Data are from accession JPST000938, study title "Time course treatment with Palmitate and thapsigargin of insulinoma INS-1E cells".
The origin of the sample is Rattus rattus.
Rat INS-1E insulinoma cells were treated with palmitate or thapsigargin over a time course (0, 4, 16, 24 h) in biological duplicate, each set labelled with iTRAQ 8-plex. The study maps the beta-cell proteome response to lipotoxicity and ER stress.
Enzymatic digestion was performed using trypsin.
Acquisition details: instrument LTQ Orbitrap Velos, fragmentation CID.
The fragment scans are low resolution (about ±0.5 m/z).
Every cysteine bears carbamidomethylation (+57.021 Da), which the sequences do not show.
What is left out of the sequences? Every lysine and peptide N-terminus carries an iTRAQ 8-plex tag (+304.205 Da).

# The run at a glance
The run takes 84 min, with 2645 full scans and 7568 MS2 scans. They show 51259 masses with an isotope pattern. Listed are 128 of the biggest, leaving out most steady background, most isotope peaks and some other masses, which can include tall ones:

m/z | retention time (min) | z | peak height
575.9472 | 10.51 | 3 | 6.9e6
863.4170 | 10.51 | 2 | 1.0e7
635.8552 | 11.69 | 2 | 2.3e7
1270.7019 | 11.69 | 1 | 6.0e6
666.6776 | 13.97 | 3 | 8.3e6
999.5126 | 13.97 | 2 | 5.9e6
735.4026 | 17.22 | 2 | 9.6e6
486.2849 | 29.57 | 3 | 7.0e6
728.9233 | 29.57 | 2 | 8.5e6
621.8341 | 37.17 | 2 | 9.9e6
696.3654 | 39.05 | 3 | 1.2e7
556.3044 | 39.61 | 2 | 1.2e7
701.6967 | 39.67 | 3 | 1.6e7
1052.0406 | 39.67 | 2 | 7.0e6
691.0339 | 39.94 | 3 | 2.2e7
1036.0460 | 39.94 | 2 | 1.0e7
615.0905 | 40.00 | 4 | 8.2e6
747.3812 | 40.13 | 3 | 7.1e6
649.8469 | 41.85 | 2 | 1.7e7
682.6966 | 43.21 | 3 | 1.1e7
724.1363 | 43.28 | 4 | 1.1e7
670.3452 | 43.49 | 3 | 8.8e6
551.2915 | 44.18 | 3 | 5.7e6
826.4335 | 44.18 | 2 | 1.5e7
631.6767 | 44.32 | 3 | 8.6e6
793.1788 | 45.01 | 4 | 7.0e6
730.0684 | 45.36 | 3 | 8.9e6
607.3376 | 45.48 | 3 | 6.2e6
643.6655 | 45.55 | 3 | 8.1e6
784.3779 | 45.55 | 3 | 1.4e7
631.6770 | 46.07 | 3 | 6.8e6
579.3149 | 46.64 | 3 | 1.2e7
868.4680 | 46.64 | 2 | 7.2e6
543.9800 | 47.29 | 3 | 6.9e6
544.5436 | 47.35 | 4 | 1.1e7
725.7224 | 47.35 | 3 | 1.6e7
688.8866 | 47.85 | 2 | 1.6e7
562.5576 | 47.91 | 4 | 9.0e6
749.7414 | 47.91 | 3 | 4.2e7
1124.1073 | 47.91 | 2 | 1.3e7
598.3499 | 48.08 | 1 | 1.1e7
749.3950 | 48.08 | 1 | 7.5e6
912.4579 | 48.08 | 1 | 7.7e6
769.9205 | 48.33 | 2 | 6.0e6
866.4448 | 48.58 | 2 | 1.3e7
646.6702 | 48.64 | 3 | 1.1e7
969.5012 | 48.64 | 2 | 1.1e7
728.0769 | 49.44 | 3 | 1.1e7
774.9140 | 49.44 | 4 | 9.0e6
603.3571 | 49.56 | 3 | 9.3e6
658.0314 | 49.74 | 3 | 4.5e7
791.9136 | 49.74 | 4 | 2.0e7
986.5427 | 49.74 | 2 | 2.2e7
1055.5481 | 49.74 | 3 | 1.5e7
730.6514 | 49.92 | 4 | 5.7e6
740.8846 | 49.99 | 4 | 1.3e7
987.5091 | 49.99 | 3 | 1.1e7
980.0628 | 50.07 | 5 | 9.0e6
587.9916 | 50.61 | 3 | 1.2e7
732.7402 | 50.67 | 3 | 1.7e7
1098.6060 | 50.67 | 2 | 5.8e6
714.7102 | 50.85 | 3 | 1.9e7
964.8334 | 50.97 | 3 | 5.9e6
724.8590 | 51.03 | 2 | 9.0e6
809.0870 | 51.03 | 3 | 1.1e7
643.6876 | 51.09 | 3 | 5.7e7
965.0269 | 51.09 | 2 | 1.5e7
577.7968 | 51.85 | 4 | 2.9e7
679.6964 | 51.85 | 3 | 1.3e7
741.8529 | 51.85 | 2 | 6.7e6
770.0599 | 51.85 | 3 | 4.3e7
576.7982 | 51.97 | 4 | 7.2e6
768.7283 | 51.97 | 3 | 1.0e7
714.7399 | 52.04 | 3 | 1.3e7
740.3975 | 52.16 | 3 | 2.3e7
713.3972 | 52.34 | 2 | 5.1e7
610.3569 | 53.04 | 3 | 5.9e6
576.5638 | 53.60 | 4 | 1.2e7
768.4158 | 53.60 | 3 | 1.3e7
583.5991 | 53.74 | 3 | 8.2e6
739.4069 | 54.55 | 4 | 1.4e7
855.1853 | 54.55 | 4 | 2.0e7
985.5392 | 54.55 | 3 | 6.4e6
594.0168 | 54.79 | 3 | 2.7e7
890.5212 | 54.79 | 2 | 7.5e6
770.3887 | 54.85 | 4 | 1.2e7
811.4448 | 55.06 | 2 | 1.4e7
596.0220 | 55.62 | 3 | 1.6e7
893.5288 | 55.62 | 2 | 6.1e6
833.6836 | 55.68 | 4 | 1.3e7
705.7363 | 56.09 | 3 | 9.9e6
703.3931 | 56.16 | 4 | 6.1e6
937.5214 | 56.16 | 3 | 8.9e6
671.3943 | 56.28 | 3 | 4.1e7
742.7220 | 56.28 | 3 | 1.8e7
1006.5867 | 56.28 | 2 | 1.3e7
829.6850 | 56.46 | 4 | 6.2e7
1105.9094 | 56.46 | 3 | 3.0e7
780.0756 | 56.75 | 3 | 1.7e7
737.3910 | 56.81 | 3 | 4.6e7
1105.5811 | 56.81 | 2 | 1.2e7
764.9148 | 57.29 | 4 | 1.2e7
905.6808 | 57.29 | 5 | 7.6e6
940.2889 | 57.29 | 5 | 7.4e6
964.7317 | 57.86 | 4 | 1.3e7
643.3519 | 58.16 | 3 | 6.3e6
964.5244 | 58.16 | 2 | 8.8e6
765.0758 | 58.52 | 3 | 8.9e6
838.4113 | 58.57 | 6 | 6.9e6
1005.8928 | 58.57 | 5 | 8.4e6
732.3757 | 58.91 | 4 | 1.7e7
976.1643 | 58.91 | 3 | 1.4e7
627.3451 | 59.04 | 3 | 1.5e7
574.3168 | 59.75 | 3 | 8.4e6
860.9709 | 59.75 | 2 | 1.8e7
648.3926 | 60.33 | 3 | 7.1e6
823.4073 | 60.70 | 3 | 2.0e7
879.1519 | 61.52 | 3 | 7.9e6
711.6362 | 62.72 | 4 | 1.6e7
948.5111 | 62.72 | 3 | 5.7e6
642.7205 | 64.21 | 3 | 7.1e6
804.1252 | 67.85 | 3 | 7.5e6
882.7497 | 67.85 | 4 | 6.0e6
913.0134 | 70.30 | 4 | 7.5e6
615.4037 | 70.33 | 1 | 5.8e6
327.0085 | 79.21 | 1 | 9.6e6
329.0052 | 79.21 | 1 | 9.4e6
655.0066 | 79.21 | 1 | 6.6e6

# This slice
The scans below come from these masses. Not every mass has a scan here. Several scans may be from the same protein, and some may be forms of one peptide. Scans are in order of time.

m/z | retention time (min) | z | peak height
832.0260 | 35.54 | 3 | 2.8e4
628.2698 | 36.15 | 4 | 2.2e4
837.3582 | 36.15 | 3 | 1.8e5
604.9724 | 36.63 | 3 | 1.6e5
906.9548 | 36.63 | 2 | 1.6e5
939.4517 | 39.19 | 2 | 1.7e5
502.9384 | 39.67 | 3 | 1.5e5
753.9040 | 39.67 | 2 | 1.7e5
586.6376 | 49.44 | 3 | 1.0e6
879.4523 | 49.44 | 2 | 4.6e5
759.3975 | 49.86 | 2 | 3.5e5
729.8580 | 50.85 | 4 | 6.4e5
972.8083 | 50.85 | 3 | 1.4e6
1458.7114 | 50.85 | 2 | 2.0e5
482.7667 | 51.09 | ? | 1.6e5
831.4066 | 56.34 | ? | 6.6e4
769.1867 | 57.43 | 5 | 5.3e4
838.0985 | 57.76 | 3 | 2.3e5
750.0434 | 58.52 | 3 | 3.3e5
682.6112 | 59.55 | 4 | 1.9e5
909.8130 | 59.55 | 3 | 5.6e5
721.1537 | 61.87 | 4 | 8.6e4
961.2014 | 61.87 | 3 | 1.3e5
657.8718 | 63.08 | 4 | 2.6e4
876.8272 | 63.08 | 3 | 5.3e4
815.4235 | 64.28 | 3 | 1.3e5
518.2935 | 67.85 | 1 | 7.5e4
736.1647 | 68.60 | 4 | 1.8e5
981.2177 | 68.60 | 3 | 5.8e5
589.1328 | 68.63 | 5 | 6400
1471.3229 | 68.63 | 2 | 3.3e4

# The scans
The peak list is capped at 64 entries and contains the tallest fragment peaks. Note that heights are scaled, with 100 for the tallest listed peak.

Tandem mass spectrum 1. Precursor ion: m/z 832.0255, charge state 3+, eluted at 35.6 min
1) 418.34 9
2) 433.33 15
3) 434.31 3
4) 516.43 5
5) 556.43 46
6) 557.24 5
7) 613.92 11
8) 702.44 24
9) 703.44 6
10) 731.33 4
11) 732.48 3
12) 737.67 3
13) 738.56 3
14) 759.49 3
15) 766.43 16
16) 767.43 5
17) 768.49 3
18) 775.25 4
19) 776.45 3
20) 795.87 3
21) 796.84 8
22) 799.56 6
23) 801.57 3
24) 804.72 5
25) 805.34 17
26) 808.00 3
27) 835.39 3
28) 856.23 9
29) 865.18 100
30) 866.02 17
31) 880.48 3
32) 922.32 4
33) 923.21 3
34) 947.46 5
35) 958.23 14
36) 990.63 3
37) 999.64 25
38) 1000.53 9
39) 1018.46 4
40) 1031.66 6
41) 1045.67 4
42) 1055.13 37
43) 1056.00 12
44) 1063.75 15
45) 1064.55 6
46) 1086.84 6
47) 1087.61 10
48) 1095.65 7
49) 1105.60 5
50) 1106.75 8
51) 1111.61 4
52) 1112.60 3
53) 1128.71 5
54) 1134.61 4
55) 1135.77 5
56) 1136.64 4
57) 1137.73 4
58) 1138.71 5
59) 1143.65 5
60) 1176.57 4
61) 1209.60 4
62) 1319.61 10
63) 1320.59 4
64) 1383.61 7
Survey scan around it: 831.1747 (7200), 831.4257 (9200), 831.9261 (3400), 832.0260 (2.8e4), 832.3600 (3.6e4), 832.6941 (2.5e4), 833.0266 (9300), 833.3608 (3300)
Potential peptides:
1. QM(+15.99)ADGGW(+15.99)GEDFESCEQRR, 40%
Interpreted peaks:
mz,ion
835.39,y6
418.34,y6++
1111.61,y8 +FE
556.43,y8++
613.92,y9++ +D
808.00,y12++ +W(+15.99)GE
865.18,y14++ +GG
922.32,y15++ +D
958.23,y16++ +A
1031.66,y17++ +M(+15.99)
433.33,b1 +Q
766.43,b4 +M(+15.99)AD
880.48,b6 +GG
1383.61,b10
1018.46,b15++
731.33,y5-NH3
947.46,y7-NH3
805.34,b5-H2O
856.23,y14-H2O++ or y14-NH3++
434.31,b1 M+1
767.43,b4 M+1
1112.60,y8 M+1

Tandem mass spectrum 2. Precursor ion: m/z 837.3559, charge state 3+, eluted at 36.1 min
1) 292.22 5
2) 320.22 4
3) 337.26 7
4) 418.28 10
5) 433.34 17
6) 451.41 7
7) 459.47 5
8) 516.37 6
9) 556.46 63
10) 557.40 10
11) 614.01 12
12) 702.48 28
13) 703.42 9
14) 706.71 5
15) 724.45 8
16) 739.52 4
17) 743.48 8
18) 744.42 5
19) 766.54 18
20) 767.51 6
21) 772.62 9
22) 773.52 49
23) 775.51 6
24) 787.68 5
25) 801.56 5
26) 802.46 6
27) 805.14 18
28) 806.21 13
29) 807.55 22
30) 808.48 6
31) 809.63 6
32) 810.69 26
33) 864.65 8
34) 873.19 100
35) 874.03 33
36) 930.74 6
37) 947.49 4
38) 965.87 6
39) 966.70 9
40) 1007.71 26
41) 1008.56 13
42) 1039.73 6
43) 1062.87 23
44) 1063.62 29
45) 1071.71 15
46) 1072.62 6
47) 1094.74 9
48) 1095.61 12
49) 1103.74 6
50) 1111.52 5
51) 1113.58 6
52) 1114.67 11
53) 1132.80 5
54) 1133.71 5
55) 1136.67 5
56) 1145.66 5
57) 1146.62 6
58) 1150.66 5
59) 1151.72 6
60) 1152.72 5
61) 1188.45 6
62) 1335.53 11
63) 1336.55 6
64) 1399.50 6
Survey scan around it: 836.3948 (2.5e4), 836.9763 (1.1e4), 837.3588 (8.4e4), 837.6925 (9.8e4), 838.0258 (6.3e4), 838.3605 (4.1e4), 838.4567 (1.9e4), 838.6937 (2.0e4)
Potential peptides:
1. QM(+15.99)ADGGW(+31.99)GEDFESCEQRR, 85%
Interpreted peaks:
mz,ion
459.47,y3 +QRR
418.28,y6++ +SCE
1111.52,y8 +FE
556.46,y8++
614.01,y9++ +D
706.71,y11++ +GE
873.19,y14++ +GGW(+31.99)
965.87,y16++ +AD
1039.73,y17++ +M(+15.99)
433.34,b1 +Q
766.54,b4 +M(+15.99)AD
1399.50,b10
773.52,b11++ +F
947.49,y7-NH3
767.51,b4 M+1

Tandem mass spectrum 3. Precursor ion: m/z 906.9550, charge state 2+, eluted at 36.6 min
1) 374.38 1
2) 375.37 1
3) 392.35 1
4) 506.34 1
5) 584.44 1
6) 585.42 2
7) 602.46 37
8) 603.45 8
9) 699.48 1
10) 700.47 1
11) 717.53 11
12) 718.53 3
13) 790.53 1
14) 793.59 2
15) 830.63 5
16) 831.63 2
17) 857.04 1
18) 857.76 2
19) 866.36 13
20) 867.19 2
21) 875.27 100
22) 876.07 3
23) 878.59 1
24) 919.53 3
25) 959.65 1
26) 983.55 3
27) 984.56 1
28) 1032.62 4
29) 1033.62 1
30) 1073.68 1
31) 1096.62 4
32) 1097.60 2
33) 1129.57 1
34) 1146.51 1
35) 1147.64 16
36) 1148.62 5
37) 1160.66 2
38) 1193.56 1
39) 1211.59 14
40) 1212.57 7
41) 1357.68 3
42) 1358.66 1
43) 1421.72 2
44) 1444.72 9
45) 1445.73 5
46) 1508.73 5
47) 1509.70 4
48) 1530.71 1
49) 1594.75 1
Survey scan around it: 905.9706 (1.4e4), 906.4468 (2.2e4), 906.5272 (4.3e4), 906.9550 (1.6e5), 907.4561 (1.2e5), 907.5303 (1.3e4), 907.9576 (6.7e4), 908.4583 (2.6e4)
Potential peptides:
1. SGGM(+15.99)SNELN(+0.98)NIISR, 99%
Interpreted peaks:
mz,ion
375.37,y3 +ISR
602.46,y5 +NI
717.53,y6 +N(+0.98)
830.63,y7 +L
392.35,b1 +S
506.34,b3 +GG
983.55,b7
1096.62,b8 +L
1211.59,b9 +N(+0.98)
585.42,y5-NH3
603.45,y5 M+1
718.53,y6 M+1
831.63,y7 M+1
984.56,b7 M+1
1097.60,b8 M+1
1212.57,b9 M+1

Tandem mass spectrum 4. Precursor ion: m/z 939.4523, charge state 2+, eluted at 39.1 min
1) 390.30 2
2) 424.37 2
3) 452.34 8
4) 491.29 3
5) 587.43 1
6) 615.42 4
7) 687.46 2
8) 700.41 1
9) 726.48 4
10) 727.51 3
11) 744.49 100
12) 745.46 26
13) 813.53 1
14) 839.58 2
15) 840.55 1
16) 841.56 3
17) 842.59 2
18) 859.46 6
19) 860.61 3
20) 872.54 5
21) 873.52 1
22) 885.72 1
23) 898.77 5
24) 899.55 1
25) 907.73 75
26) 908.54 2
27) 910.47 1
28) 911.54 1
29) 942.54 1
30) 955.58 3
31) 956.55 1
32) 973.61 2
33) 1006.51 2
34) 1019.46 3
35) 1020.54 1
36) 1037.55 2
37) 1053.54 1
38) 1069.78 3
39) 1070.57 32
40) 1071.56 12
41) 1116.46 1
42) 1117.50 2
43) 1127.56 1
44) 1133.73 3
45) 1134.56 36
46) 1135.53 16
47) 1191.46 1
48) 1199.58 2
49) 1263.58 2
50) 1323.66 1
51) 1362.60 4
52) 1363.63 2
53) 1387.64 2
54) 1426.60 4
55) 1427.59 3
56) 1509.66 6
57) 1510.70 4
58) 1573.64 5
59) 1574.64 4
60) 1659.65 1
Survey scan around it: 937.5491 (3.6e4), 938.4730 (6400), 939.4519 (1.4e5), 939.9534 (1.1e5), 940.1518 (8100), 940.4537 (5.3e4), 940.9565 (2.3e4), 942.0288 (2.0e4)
Potential peptides:
1. FYEQM(+15.99)N(+0.98)GPVTAGSR, 65%
Interpreted peaks:
mz,ion
390.30,y4
491.29,y5 +T
687.46,y7 +PV
744.49,y8 +G
859.46,y9 +N(+0.98)
1426.60,y13
452.34,b1 +F
615.42,b2 +Y
872.54,b4 +EQ
1019.46,b5 +M(+15.99)
841.56,y9-H2O
1134.56,y11 or b6
745.46,y8 M+1
842.59,y9-H2O M+1
860.61,y9 M+1
873.52,b4 M+1
1020.54,b5 M+1
1427.59,y13 M+1

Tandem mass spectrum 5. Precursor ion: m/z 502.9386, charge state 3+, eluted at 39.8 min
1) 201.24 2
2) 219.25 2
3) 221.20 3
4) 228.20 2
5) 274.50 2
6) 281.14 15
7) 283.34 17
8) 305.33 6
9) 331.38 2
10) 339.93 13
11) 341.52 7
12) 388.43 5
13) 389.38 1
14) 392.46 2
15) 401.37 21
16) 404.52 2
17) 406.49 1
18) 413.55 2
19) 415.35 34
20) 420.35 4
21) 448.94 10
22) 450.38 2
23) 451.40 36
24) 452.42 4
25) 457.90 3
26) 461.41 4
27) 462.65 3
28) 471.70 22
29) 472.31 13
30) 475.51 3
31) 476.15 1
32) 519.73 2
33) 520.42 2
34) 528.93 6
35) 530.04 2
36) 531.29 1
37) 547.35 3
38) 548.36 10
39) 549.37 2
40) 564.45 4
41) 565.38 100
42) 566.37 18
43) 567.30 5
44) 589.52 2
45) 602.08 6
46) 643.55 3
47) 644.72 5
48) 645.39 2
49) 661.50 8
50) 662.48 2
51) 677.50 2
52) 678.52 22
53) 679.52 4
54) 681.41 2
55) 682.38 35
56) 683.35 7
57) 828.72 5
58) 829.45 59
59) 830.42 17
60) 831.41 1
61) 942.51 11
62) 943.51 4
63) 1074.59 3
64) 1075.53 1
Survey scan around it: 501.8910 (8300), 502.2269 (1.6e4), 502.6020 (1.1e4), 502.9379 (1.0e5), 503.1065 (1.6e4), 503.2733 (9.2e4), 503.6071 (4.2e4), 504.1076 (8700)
Potential peptides:
1. DM(+15.99)DFLNK, 99%
Interpreted peaks:
mz,ion
451.40,y1 +K
565.38,y2 +N
283.34,y2++
678.52,y3 +L
339.93,y3++
413.55,y4++ +F
420.35,b1 +D
682.38,b3 +M(+15.99)D
829.45,b4 +F
415.35,b4++
942.51,b5 +L
471.70,b5++
528.93,b6++ +N
548.36,y2-NH3
661.50,y3-NH3
452.42,y1 M+1
566.37,y2 M+1
662.48,y3-NH3 M+1
679.52,y3 M+1
683.35,b3 M+1
830.42,b4 M+1
943.51,b5 M+1

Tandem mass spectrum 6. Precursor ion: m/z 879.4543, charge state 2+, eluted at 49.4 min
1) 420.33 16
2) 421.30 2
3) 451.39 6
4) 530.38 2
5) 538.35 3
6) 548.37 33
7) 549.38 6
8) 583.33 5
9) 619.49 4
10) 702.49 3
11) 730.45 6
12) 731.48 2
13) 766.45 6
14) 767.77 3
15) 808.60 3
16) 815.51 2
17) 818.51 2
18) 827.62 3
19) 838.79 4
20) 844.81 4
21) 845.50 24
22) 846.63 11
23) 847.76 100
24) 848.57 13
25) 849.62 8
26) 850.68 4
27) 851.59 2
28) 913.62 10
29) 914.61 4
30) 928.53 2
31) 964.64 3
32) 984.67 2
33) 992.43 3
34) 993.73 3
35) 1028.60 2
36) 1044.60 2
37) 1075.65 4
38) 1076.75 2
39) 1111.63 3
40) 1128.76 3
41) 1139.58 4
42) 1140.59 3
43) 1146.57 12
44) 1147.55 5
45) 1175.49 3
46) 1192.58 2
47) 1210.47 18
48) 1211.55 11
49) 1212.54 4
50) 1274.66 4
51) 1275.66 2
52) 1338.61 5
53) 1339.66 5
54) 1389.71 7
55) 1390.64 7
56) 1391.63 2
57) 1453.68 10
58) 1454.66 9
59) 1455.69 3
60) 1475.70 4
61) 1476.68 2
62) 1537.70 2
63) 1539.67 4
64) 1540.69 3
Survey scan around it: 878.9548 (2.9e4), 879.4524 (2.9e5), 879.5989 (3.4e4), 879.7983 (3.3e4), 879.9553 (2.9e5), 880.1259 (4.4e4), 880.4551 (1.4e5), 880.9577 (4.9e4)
Potential peptides:
1. DYFDM(+15.99)FAPK, 99%
Interpreted peaks:
mz,ion
451.39,y1 +K
548.37,y2 +P
619.49,y3 +A
766.45,y4 +F
913.62,y5 +M(+15.99)
1028.60,y6 +D
1338.61,y8 +YF
420.33,b1 +D
583.33,b2 +Y
730.45,b3 +F
845.50,b4 +D
992.43,b5 +M(+15.99)
1139.58,b6 +F
1210.47,b7 +A
530.38,y2-H2O
1192.58,b7-H2O
702.49,a3
1111.63,a6
421.30,b1 M+1
549.38,y2 M+1
731.48,b3 M+1
846.63,b4 M+1
914.61,y5 M+1
1140.59,b6 M+1
1211.55,b7 M+1
1339.66,y8 M+1

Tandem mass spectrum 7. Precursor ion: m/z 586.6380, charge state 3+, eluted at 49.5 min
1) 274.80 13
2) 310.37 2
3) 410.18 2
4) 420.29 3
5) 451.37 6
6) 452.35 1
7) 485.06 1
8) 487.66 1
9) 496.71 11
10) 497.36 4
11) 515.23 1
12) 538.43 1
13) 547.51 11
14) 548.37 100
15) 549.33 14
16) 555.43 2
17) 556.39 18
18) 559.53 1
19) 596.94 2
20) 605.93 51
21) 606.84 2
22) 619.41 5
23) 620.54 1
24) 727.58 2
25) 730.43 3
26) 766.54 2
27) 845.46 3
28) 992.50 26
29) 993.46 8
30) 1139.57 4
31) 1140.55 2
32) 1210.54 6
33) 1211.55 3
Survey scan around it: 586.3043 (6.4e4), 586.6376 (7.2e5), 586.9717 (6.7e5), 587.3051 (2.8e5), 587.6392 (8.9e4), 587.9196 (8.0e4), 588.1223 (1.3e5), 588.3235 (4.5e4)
The same neutral mass as scan 6, in a different charge state and at about the same time. The peaks in common include that scan's b4, b5, b6, b7, y1, y2, y3 and y4.
Potential peptides:
1. DYFDM(+15.99)FAPK, 99%
Interpreted peaks:
mz,ion
451.37,y1 +K
548.37,y2 +P
274.80,y2++
619.41,y3 +A
766.54,y4 +F
420.29,b1 +D
730.43,b3 +YF
845.46,b4 +D
992.50,b5 +M(+15.99)
496.71,b5++
1139.57,b6 +F
1210.54,b7 +A
605.93,b7++
596.94,b7-H2O++
555.43,a2
452.35,y1 M+1
549.33,y2 M+1
620.54,y3 M+1
993.46,b5 M+1
1140.55,b6 M+1
1211.55,b7 M+1

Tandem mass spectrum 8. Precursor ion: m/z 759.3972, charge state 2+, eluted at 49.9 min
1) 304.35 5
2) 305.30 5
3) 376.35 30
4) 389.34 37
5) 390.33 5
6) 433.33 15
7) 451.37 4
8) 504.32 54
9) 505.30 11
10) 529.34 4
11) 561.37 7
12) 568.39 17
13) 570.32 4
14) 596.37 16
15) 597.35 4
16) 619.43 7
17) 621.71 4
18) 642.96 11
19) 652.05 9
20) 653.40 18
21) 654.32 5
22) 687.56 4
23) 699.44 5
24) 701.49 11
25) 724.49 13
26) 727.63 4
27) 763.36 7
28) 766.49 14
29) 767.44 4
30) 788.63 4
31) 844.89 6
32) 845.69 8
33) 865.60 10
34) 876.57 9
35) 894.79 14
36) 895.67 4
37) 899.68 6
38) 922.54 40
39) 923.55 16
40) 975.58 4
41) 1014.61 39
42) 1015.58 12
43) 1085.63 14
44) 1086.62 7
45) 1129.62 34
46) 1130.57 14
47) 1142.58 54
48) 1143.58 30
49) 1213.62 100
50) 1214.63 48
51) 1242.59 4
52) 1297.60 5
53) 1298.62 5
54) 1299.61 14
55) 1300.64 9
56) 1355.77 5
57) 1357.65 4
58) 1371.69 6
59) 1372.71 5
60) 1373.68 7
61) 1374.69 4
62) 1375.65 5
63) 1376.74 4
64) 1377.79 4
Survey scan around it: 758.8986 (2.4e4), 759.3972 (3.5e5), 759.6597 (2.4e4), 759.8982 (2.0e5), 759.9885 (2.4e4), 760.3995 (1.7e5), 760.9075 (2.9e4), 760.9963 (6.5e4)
Potential peptides:
1. AGYGVFDDITR, 99%
Interpreted peaks:
mz,ion
389.34,y3 +ITR
504.32,y4 +D
619.43,y5 +D
766.49,y6 +F
865.60,y7 +V
922.54,y8 +G
1085.63,y9 +Y
1142.58,y10 +G
376.35,b1 +A
433.33,b2 +G
596.37,b3 +Y
653.40,b4 +G
899.68,b6 +VF
1014.61,b7 +D
1129.62,b8 +D
1242.59,b9 +I
568.39,a3
724.49,a5
390.33,y3 M+1
505.30,y4 M+1
597.35,b3 M+1
654.32,b4 M+1
767.44,y6 M+1
923.55,y8 M+1
1015.58,b7 M+1
1086.62,y9 M+1
1130.57,b8 M+1
1143.58,y10 M+1

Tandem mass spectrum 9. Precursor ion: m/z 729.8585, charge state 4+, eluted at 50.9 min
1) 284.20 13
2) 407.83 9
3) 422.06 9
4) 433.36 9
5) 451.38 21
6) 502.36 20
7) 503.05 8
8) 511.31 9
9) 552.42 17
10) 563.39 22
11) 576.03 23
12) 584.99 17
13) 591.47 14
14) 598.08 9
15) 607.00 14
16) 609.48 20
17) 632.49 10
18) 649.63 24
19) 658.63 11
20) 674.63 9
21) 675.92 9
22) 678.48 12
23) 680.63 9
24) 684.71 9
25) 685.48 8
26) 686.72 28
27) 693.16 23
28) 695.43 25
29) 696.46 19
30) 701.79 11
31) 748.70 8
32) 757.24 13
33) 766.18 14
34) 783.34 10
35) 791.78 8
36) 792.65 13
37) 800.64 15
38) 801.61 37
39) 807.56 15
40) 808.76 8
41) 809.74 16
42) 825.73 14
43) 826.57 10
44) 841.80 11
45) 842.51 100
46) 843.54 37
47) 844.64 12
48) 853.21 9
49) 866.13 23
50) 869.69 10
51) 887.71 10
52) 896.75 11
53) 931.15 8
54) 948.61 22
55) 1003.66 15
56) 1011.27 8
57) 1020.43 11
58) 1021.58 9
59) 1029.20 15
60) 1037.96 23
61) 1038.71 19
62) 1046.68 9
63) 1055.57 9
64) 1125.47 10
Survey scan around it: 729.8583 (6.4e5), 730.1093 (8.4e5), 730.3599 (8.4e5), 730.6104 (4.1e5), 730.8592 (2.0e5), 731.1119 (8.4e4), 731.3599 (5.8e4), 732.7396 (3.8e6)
Potential peptides:
1. QM(+15.99)DFPGESSSQSFFPVESGTK, 99%
Interpreted peaks:
mz,ion
451.38,y1 +K
552.42,y2 +T
609.48,y3 +G
696.46,y4 +S
584.99,y8++
766.18,y11++ +QSF
809.74,y12++ +S
853.21,y13++ +S
896.75,y14++ +S
433.36,b1 +Q
695.43,b3 +M(+15.99)D
842.51,b4 +F
801.61,b12++
948.61,b14++ +FF
1046.68,b16++ +PV
591.47,y3-H2O
678.48,y4-H2O
807.56,y5-H2O
1003.66,y7-H2O
748.70,b11-H2O++
866.13,b13-H2O++
563.39,b2-NH3 or b7++
808.76,y5-H2O M+1
843.54,b4 M+1

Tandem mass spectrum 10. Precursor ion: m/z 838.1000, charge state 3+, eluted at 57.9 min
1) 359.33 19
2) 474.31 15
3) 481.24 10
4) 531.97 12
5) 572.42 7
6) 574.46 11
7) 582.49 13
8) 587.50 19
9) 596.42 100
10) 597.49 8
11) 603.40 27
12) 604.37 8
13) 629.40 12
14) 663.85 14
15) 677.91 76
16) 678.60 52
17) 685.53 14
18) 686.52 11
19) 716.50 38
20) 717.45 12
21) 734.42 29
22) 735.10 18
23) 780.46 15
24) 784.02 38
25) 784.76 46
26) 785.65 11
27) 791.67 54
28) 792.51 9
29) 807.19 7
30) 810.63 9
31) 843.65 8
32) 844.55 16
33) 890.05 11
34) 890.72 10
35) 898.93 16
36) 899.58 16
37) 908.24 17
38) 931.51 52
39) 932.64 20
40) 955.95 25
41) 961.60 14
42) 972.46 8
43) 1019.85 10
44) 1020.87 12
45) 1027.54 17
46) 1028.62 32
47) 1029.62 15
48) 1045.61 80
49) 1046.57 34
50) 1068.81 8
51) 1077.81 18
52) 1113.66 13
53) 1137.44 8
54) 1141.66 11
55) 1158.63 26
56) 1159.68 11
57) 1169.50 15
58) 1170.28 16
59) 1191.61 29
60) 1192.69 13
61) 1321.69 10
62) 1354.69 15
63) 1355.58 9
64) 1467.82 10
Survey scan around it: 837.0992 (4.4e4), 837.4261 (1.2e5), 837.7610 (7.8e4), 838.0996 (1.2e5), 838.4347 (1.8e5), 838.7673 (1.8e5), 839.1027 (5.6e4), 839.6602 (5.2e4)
Potential peptides:
1. RLEEETEYLNSQLEDAIR, 99%
Interpreted peaks:
mz,ion
359.33,y3 +AIR
474.31,y4 +D
603.40,y5 +E
716.50,y6 +L
844.55,y7 +Q
931.51,y8 +S
1045.61,y9 +N
1158.63,y10 +L
1321.69,y11 +Y
574.46,b2 +RL
961.60,b5 +EEE
531.97,b6++ +T
1191.61,b7 +E
596.42,b7++
1354.69,b8 +Y
677.91,b8++
1467.82,b9 +L
734.42,b9++
791.67,b10++ +N
898.93,b12++ +SQ
1077.81,b15++ +LED
1028.62,y9-NH3
1141.66,y10-NH3
685.53,b3-H2O
890.05,b12-H2O++
1068.81,b15-H2O++
604.37,y5 M+1
717.45,y6 M+1
932.64,y8 M+1
1029.62,y9-NH3 M+1
1046.57,y9 M+1
1159.68,y10 M+1
1192.69,b7 M+1
1355.58,b8 M+1

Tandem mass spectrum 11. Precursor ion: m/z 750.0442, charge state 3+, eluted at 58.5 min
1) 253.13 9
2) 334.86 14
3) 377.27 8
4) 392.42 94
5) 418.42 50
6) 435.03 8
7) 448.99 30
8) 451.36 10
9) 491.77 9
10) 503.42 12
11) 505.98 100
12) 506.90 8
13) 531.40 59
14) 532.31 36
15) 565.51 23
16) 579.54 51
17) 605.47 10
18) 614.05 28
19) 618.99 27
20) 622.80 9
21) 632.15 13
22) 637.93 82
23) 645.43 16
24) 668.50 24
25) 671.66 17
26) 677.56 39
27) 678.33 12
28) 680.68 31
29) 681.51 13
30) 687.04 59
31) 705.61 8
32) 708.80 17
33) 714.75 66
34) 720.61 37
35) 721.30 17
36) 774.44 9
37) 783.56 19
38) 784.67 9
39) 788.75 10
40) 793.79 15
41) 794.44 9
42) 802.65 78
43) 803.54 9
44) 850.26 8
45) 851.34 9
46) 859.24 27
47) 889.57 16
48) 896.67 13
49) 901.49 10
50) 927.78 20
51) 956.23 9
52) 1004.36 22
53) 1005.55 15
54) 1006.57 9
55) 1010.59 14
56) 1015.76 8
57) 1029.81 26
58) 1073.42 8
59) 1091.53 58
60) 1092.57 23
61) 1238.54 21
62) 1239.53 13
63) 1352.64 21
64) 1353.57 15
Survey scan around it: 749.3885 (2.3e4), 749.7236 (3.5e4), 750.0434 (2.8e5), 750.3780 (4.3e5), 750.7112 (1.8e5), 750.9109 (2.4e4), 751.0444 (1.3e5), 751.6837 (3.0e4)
Potential peptides:
1. LLHDLNFSDDEIHGFTA, 99%
Interpreted peaks:
mz,ion
532.31,y5
645.43,y6 +I
774.44,y7 +E
889.57,y8 +D
1004.36,y9 +D
1091.53,y10 +S
1238.54,y11 +F
1352.64,y12 +N
418.42,b1 +L
531.40,b2 +L
668.50,b3 +H
334.86,b3++
783.56,b4 +D
392.42,b4++
896.67,b5 +L
448.99,b5++
1010.59,b6 +N
505.98,b6++
579.54,b7++ +F
622.80,b8++ +S
680.68,b9++ +D
802.65,b11++ +DE
927.78,b13++ +IH
618.99,b13+++
956.23,b14++ +G
637.93,b14+++
1029.81,b15++ +F
687.04,b15+++
720.61,b16+++ +T
377.27,y4-H2O
614.05,b8-H2O++
671.66,b9-H2O++
503.42,a2
859.24,b12++ or y15++
784.67,b4 M+1
1005.55,y9 M+1
1092.57,y10 M+1
1239.53,y11 M+1
1353.57,y12 M+1

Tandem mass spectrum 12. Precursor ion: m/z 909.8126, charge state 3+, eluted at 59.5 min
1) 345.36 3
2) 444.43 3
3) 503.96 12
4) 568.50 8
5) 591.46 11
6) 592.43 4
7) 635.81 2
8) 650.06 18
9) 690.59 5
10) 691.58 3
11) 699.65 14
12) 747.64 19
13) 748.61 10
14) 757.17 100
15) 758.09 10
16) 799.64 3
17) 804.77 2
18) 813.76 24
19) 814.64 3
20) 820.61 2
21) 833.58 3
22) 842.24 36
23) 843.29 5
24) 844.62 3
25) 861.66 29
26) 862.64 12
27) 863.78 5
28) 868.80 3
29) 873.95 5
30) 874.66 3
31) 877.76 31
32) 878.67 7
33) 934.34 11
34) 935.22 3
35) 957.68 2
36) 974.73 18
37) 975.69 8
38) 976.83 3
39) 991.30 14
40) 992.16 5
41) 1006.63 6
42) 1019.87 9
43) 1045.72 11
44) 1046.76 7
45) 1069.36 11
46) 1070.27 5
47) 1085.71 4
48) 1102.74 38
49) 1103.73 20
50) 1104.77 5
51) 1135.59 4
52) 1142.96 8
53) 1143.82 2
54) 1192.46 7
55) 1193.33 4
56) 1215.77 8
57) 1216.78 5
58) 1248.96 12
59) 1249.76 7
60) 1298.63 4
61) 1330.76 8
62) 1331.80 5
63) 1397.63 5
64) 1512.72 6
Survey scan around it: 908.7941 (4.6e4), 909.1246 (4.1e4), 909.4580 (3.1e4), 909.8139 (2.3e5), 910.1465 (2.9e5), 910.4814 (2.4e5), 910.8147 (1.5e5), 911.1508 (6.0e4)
Potential peptides:
1. TREEADEYVDIGALNGVFVLGR, 99%
Interpreted peaks:
mz,ion
345.36,y3 +LGR
444.43,y4 +V
591.46,y5 +F
690.59,y6 +V
747.64,y7 +G
974.73,y9 +LN
1045.72,y10 +A
1102.74,y11 +G
1215.77,y12 +I
1330.76,y13 +D
820.61,b4
1006.63,b6 +AD
503.96,b6++
1135.59,b7 +E
568.50,b7++
1298.63,b8 +Y
650.06,b8++
1397.63,b9 +V
699.65,b9++
1512.72,b10 +D
757.17,b10++
813.76,b11++ +I
842.24,b12++ +G
877.76,b13++ +A
934.34,b14++ +L
991.30,b15++ +N
1019.87,b16++ +G
1069.36,b17++ +V
1142.96,b18++ +F
1192.46,b19++ +V
1248.96,b20++ +L
844.62,y8-NH3
957.68,y9-NH3
1085.71,y11-NH3
861.66,y8 or y16++
592.43,y5 M+1
748.61,y7 M+1
975.69,y9 M+1
1046.76,y10 M+1
1103.73,y11 M+1
1216.78,y12 M+1
1331.80,y13 M+1

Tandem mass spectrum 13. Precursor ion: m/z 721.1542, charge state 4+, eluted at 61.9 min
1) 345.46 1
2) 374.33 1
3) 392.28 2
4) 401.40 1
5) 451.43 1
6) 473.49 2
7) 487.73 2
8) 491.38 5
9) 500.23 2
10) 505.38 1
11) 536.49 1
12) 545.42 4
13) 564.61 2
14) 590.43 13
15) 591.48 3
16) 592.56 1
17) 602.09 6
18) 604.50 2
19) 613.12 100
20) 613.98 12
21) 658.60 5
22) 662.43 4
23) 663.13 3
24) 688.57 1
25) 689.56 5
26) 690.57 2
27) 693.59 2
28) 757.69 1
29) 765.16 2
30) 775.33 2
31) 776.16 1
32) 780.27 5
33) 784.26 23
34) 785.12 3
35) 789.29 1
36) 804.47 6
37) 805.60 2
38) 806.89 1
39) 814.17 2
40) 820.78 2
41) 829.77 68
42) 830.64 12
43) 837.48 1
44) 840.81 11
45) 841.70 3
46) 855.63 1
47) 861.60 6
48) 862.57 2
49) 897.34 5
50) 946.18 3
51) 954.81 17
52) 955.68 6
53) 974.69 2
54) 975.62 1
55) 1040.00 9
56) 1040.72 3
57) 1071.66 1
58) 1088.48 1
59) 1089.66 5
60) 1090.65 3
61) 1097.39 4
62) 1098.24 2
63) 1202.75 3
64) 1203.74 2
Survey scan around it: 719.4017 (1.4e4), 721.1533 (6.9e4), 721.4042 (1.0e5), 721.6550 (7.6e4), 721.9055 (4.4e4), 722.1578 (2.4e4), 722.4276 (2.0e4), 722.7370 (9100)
Potential peptides:
1. SVVVN(+0.98)GIDLLENVPPRTENELLR, 98%
Interpreted peaks:
mz,ion
613.12,y10++
662.43,y11++ +V
784.26,y13++ +EN
840.81,y14++ +L
897.34,y15++ +L
954.81,y16++ +D
1040.00,y18++ +GI
1097.39,y19++ +N(+0.98)
491.38,b2 +SV
590.43,b3 +V
689.56,b4 +V
804.47,b5 +N(+0.98)
861.60,b6 +G
974.69,b7 +I
1089.66,b8 +D
1202.75,b9 +L
829.77,b13++
591.48,b3 M+1
690.57,b4 M+1
805.60,b5 M+1
862.57,b6 M+1
975.62,b7 M+1
1090.65,b8 M+1
1203.74,b9 M+1

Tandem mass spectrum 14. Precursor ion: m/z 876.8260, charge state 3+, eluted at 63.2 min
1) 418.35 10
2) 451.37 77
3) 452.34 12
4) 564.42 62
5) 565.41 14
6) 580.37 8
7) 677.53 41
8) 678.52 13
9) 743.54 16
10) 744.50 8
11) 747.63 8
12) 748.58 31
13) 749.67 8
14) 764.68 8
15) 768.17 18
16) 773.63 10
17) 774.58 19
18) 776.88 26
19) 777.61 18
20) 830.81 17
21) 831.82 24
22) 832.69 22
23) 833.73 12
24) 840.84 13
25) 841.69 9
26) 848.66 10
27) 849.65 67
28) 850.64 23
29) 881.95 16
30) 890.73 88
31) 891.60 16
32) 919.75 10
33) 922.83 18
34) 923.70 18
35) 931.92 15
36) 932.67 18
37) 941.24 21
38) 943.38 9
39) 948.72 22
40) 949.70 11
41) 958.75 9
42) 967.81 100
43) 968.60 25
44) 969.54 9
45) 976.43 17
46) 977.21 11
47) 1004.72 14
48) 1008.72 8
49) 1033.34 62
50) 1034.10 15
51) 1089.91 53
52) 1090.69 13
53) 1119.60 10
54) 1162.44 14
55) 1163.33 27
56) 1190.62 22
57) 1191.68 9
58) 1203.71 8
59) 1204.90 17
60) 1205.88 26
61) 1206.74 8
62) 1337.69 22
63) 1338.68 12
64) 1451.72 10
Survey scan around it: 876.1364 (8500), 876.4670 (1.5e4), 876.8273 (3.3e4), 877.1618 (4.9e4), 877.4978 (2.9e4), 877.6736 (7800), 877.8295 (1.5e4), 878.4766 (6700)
Potential peptides:
1. IENLTEDAFNTQVTALIK, 99%
Interpreted peaks:
mz,ion
451.37,y1 +K
564.42,y2 +I
677.53,y3 +L
748.58,y4 +A
849.65,y5 +T
948.72,y6 +V
418.35,b1 +I
774.58,b4 +ENL
1004.72,b6 +TE
1119.60,b7 +D
1190.62,b8 +A
1337.69,b9 +F
1451.72,b10 +N
776.88,b11++ +T
890.73,b13++ +QV
941.24,b14++ +T
1033.34,b16++ +AL
1089.91,b17++ +I
768.17,b11-H2O++
967.81,b15-H2O++
452.34,y1 M+1
565.41,y2 M+1
678.52,y3 M+1
749.67,y4 M+1
850.64,y5 M+1
949.70,y6 M+1
1191.68,b8 M+1
1338.68,b9 M+1

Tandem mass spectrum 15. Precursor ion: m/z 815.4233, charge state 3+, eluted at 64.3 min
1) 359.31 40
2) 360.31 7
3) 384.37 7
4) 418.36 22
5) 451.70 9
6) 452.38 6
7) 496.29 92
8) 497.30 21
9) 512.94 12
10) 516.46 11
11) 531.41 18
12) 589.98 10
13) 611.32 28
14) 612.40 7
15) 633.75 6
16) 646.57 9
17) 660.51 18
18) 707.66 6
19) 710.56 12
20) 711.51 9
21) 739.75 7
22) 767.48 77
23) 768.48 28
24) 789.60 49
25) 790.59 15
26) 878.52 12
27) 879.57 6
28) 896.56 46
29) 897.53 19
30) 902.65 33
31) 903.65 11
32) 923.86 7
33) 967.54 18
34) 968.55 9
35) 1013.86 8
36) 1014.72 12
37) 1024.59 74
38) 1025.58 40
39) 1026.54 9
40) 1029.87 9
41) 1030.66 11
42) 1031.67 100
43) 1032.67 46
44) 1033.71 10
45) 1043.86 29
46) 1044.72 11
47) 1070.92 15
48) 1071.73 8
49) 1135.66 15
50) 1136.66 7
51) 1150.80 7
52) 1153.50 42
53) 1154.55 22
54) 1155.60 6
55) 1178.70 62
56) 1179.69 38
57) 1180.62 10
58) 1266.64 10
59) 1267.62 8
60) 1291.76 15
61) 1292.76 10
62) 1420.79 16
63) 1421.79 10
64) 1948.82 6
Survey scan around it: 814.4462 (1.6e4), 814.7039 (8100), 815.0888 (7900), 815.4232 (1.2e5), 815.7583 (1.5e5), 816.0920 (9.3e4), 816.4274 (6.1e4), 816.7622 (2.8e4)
Potential peptides:
1. LLEEIEFLEGAEGVDHPSR, 99%
Interpreted peaks:
mz,ion
359.31,y3 +PSR
496.29,y4 +H
611.32,y5 +D
710.56,y6 +V
767.48,y7 +G
384.37,y7++
896.56,y8 +E
967.54,y9 +A
1024.59,y10 +G
512.94,y10++
1153.50,y11 +E
1266.64,y12 +L
633.75,y12++
707.66,y13++ +F
418.36,b1 +L
531.41,b2 +L
660.51,b3 +E
789.60,b4 +E
902.65,b5 +I
1031.67,b6 +E
516.46,b6++
1178.70,b7 +F
1291.76,b8 +L
646.57,b8++
1420.79,b9 +E
739.75,b10++ +G
1043.86,b16++
1135.66,b18++ +PS
878.52,y8-H2O
1150.80,a7
360.31,y3 M+1
497.30,y4 M+1
612.40,y5 M+1
768.48,y7 M+1
790.59,b4 M+1
897.53,y8 M+1
903.65,b5 M+1
968.55,y9 M+1
1025.58,y10 M+1
1032.67,b6 M+1
1154.55,y11 M+1
1179.69,b7 M+1
1267.62,y12 M+1
1292.76,b8 M+1
1421.79,b9 M+1

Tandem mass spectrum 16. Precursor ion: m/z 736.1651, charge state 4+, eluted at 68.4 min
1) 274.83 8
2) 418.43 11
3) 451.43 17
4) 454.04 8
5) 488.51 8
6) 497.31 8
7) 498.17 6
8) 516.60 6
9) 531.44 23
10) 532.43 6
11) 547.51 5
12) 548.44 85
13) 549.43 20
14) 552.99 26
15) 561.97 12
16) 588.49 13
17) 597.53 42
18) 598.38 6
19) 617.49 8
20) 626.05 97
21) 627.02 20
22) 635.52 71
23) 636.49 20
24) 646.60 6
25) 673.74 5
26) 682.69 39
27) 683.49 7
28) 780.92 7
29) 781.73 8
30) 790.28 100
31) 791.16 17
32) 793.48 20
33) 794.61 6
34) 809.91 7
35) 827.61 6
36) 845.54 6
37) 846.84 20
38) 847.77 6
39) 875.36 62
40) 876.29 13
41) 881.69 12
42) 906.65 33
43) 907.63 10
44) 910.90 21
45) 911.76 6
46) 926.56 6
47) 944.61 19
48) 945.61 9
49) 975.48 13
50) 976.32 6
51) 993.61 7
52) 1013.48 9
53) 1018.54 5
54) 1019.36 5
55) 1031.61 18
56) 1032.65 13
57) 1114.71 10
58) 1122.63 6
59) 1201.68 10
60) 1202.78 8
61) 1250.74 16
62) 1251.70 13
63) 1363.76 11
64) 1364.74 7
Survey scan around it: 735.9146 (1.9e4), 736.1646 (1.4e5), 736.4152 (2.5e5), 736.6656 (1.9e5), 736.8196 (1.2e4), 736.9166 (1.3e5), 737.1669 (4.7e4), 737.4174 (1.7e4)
Potential peptides:
1. LIDM(+15.99)LSEAGLPVIEATSFVSPK, 99%
Interpreted peaks:
mz,ion
451.43,y1 +K
548.44,y2 +P
274.83,y2++
635.52,y3 +S
881.69,y5 +FV
790.28,y12++
846.84,y13++ +L
875.36,y14++ +G
910.90,y15++ +A
1018.54,y17++ +SE
418.43,b1 +L
531.44,b2 +I
646.60,b3 +D
793.48,b4 +M(+15.99)
906.65,b5 +L
993.61,b6 +S
1122.63,b7 +E
597.53,b8++ +A
1250.74,b9 +G
626.05,b9++
1363.76,b10 +L
682.69,b10++
617.49,y3-H2O
561.97,b7++ or y8-H2O++
975.48,y16++ or b6-H2O
532.43,b2 M+1
549.43,y2 M+1
636.49,y3 M+1
794.61,b4 M+1
907.63,b5 M+1
1251.70,b9 M+1
1364.74,b10 M+1

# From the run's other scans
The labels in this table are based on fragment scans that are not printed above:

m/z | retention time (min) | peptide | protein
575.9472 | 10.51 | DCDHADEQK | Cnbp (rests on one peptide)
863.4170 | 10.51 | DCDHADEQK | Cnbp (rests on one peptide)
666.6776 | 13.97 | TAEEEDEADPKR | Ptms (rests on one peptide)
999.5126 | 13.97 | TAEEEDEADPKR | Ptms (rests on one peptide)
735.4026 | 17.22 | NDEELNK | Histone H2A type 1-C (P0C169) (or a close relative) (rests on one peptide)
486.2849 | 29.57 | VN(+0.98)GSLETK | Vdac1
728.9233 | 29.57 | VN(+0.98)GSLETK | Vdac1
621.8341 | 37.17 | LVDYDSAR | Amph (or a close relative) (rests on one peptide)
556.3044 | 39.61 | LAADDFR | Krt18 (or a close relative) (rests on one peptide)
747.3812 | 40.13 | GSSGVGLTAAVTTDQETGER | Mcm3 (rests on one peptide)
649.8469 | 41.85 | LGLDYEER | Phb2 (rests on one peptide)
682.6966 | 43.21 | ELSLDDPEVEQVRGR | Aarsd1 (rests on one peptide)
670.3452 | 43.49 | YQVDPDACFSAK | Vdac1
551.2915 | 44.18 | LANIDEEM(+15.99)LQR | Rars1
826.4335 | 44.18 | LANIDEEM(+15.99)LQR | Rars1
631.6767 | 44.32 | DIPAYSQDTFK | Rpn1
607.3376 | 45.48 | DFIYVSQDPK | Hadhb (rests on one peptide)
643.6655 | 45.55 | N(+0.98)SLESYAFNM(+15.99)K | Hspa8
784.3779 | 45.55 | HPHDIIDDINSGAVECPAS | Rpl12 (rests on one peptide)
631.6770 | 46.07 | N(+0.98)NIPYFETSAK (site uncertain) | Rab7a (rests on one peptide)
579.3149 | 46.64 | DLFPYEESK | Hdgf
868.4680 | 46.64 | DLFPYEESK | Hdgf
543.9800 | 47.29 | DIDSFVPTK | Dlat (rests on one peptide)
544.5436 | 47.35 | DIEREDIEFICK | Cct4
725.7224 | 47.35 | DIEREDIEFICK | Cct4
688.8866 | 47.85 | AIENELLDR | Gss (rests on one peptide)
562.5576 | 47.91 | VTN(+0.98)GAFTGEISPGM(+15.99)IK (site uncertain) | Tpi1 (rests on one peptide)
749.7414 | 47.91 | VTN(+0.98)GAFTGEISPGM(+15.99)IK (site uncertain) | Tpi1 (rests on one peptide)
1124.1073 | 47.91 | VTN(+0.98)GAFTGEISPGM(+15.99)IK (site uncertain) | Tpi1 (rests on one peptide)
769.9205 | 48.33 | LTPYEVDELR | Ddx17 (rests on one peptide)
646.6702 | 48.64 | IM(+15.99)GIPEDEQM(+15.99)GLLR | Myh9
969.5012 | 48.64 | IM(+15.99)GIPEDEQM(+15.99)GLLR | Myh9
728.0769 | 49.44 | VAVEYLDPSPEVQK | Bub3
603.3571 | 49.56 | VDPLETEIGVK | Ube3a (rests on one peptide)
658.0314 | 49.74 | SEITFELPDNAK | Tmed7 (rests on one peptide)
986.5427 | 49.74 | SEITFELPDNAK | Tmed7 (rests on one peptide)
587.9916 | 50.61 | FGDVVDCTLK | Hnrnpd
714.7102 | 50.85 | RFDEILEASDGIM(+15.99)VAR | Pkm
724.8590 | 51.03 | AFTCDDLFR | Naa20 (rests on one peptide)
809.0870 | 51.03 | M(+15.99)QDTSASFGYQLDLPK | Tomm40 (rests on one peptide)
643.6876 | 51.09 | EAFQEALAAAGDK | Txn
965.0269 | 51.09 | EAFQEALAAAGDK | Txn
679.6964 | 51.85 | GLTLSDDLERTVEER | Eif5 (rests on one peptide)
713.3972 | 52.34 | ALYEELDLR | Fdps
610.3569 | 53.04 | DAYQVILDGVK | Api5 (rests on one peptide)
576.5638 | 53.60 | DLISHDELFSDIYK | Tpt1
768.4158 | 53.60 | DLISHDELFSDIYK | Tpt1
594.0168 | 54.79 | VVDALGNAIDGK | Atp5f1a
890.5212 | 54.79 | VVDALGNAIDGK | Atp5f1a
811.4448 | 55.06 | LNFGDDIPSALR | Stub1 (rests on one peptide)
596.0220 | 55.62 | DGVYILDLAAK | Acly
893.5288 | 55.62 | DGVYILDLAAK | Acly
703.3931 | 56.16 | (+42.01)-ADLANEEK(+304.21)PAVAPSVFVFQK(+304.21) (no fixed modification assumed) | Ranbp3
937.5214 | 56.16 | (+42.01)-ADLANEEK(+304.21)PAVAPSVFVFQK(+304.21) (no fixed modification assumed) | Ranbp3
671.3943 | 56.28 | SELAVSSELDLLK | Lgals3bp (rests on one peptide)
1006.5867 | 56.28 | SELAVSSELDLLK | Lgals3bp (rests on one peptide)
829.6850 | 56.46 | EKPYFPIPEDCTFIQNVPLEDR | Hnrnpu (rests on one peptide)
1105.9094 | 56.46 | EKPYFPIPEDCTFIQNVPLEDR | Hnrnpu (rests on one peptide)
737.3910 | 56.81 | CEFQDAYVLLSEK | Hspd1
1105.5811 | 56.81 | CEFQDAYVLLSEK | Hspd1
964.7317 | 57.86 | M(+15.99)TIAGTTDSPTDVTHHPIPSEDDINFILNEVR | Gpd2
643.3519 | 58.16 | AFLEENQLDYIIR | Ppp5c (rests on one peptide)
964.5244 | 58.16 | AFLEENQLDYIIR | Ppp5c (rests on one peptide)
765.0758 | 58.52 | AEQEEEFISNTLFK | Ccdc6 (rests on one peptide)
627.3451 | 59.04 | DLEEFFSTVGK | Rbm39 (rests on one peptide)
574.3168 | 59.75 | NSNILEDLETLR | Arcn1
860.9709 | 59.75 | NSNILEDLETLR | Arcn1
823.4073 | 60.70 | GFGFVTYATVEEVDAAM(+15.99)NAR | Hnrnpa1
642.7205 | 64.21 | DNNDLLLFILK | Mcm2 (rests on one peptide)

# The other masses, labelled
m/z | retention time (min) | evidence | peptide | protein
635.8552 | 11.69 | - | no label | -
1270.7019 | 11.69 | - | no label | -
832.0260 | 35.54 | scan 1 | QM(+15.99)ADGGW(+15.99)GEDFESCEQRR (only a guess) | Lss, if the peptide is right
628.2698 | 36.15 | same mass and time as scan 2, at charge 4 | QM(+15.99)ADGGW(+31.99)GEDFESCEQRR | Lss
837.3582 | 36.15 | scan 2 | QM(+15.99)ADGGW(+31.99)GEDFESCEQRR | Lss
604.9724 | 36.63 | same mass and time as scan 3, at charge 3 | SGGM(+15.99)SNELN(+0.98)NIISR | Acly
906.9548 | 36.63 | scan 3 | SGGM(+15.99)SNELN(+0.98)NIISR | Acly
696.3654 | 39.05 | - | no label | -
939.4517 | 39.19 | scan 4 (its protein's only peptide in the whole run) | FYEQM(+15.99)N(+0.98)GPVTAGSR (uncertain) | Eef1d, if the peptide is right (rests on one peptide)
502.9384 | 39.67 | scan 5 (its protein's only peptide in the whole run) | DM(+15.99)DFLNK | Pip4k2c (rests on one peptide)
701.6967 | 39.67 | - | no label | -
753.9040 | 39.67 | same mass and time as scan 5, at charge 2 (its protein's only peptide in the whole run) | DM(+15.99)DFLNK | Pip4k2c (rests on one peptide)
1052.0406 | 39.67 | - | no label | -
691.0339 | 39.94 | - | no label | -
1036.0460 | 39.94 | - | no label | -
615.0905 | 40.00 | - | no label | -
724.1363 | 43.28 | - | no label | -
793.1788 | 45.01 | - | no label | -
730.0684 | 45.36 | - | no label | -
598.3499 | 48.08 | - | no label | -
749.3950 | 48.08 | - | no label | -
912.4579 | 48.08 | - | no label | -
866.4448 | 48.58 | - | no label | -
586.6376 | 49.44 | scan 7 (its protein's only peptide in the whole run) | DYFDM(+15.99)FAPK | Pxn (rests on one peptide)
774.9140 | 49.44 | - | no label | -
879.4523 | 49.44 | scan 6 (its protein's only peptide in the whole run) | DYFDM(+15.99)FAPK | Pxn (rests on one peptide)
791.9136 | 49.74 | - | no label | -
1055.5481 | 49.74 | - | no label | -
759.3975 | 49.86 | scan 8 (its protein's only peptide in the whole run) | AGYGVFDDITR | Als2 (rests on one peptide)
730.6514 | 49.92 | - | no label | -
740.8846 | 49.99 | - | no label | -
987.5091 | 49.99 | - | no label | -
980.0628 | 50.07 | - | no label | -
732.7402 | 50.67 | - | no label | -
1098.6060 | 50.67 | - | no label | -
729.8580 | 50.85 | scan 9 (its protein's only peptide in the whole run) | QM(+15.99)DFPGESSSQSFFPVESGTK | Zfp638 (rests on one peptide)
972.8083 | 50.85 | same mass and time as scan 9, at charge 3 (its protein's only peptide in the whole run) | QM(+15.99)DFPGESSSQSFFPVESGTK | Zfp638 (rests on one peptide)
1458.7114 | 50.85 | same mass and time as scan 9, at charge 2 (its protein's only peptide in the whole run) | QM(+15.99)DFPGESSSQSFFPVESGTK | Zfp638 (rests on one peptide)
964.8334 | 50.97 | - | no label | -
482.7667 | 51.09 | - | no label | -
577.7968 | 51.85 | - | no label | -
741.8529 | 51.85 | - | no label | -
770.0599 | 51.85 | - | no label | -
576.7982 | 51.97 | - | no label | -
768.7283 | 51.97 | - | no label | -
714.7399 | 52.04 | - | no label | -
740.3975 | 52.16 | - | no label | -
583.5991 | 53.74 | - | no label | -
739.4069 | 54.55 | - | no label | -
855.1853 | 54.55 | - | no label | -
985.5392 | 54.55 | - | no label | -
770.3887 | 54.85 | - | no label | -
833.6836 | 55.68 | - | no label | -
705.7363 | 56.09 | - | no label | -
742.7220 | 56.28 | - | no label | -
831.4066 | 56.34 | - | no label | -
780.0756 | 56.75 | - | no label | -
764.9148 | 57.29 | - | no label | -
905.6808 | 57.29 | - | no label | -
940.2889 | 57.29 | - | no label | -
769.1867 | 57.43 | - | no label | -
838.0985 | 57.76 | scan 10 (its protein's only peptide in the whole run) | RLEEETEYLNSQLEDAIR | Bicd2 (rests on one peptide)
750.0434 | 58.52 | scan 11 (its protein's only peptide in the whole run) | LLHDLNFSDDEIHGFTA | Cyb5r4 (rests on one peptide)
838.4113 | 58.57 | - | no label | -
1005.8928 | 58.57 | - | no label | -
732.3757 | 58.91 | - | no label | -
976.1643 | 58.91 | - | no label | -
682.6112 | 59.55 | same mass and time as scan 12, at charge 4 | TREEADEYVDIGALNGVFVLGR | Acly
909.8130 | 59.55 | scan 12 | TREEADEYVDIGALNGVFVLGR | Acly
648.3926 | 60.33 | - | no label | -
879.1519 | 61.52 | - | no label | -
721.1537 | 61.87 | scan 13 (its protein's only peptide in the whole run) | SVVVN(+0.98)GIDLLENVPPRTENELLR | Coro2b (rests on one peptide)
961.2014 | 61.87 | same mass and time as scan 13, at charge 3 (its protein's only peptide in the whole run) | SVVVN(+0.98)GIDLLENVPPRTENELLR | Coro2b (rests on one peptide)
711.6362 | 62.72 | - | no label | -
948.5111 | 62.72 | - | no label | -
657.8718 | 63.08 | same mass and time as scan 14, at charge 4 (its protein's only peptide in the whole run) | IENLTEDAFNTQVTALIK | Nrdc (rests on one peptide)
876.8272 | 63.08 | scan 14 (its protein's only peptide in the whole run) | IENLTEDAFNTQVTALIK | Nrdc (rests on one peptide)
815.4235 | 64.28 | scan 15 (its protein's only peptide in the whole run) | LLEEIEFLEGAEGVDHPSR | Smg1 (rests on one peptide)
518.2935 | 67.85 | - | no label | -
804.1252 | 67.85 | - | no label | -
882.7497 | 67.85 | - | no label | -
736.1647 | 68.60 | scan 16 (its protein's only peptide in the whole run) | LIDM(+15.99)LSEAGLPVIEATSFVSPK | Hmgcl (rests on one peptide)
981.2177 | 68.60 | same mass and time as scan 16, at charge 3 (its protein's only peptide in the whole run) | LIDM(+15.99)LSEAGLPVIEATSFVSPK | Hmgcl (rests on one peptide)
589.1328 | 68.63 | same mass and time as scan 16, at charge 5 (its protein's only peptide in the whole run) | LIDM(+15.99)LSEAGLPVIEATSFVSPK | Hmgcl (rests on one peptide)
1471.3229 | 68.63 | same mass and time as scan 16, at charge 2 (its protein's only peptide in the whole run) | LIDM(+15.99)LSEAGLPVIEATSFVSPK | Hmgcl (rests on one peptide)
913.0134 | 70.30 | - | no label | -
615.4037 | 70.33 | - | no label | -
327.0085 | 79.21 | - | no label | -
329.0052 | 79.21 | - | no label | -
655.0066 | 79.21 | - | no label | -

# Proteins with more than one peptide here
- Scans 3 and 12: 2 peptides of ATP-citrate synthase (Acly, P16638, Rattus norvegicus). These scans cover residues 662-675 and 1043-1064 of its 1100 residues.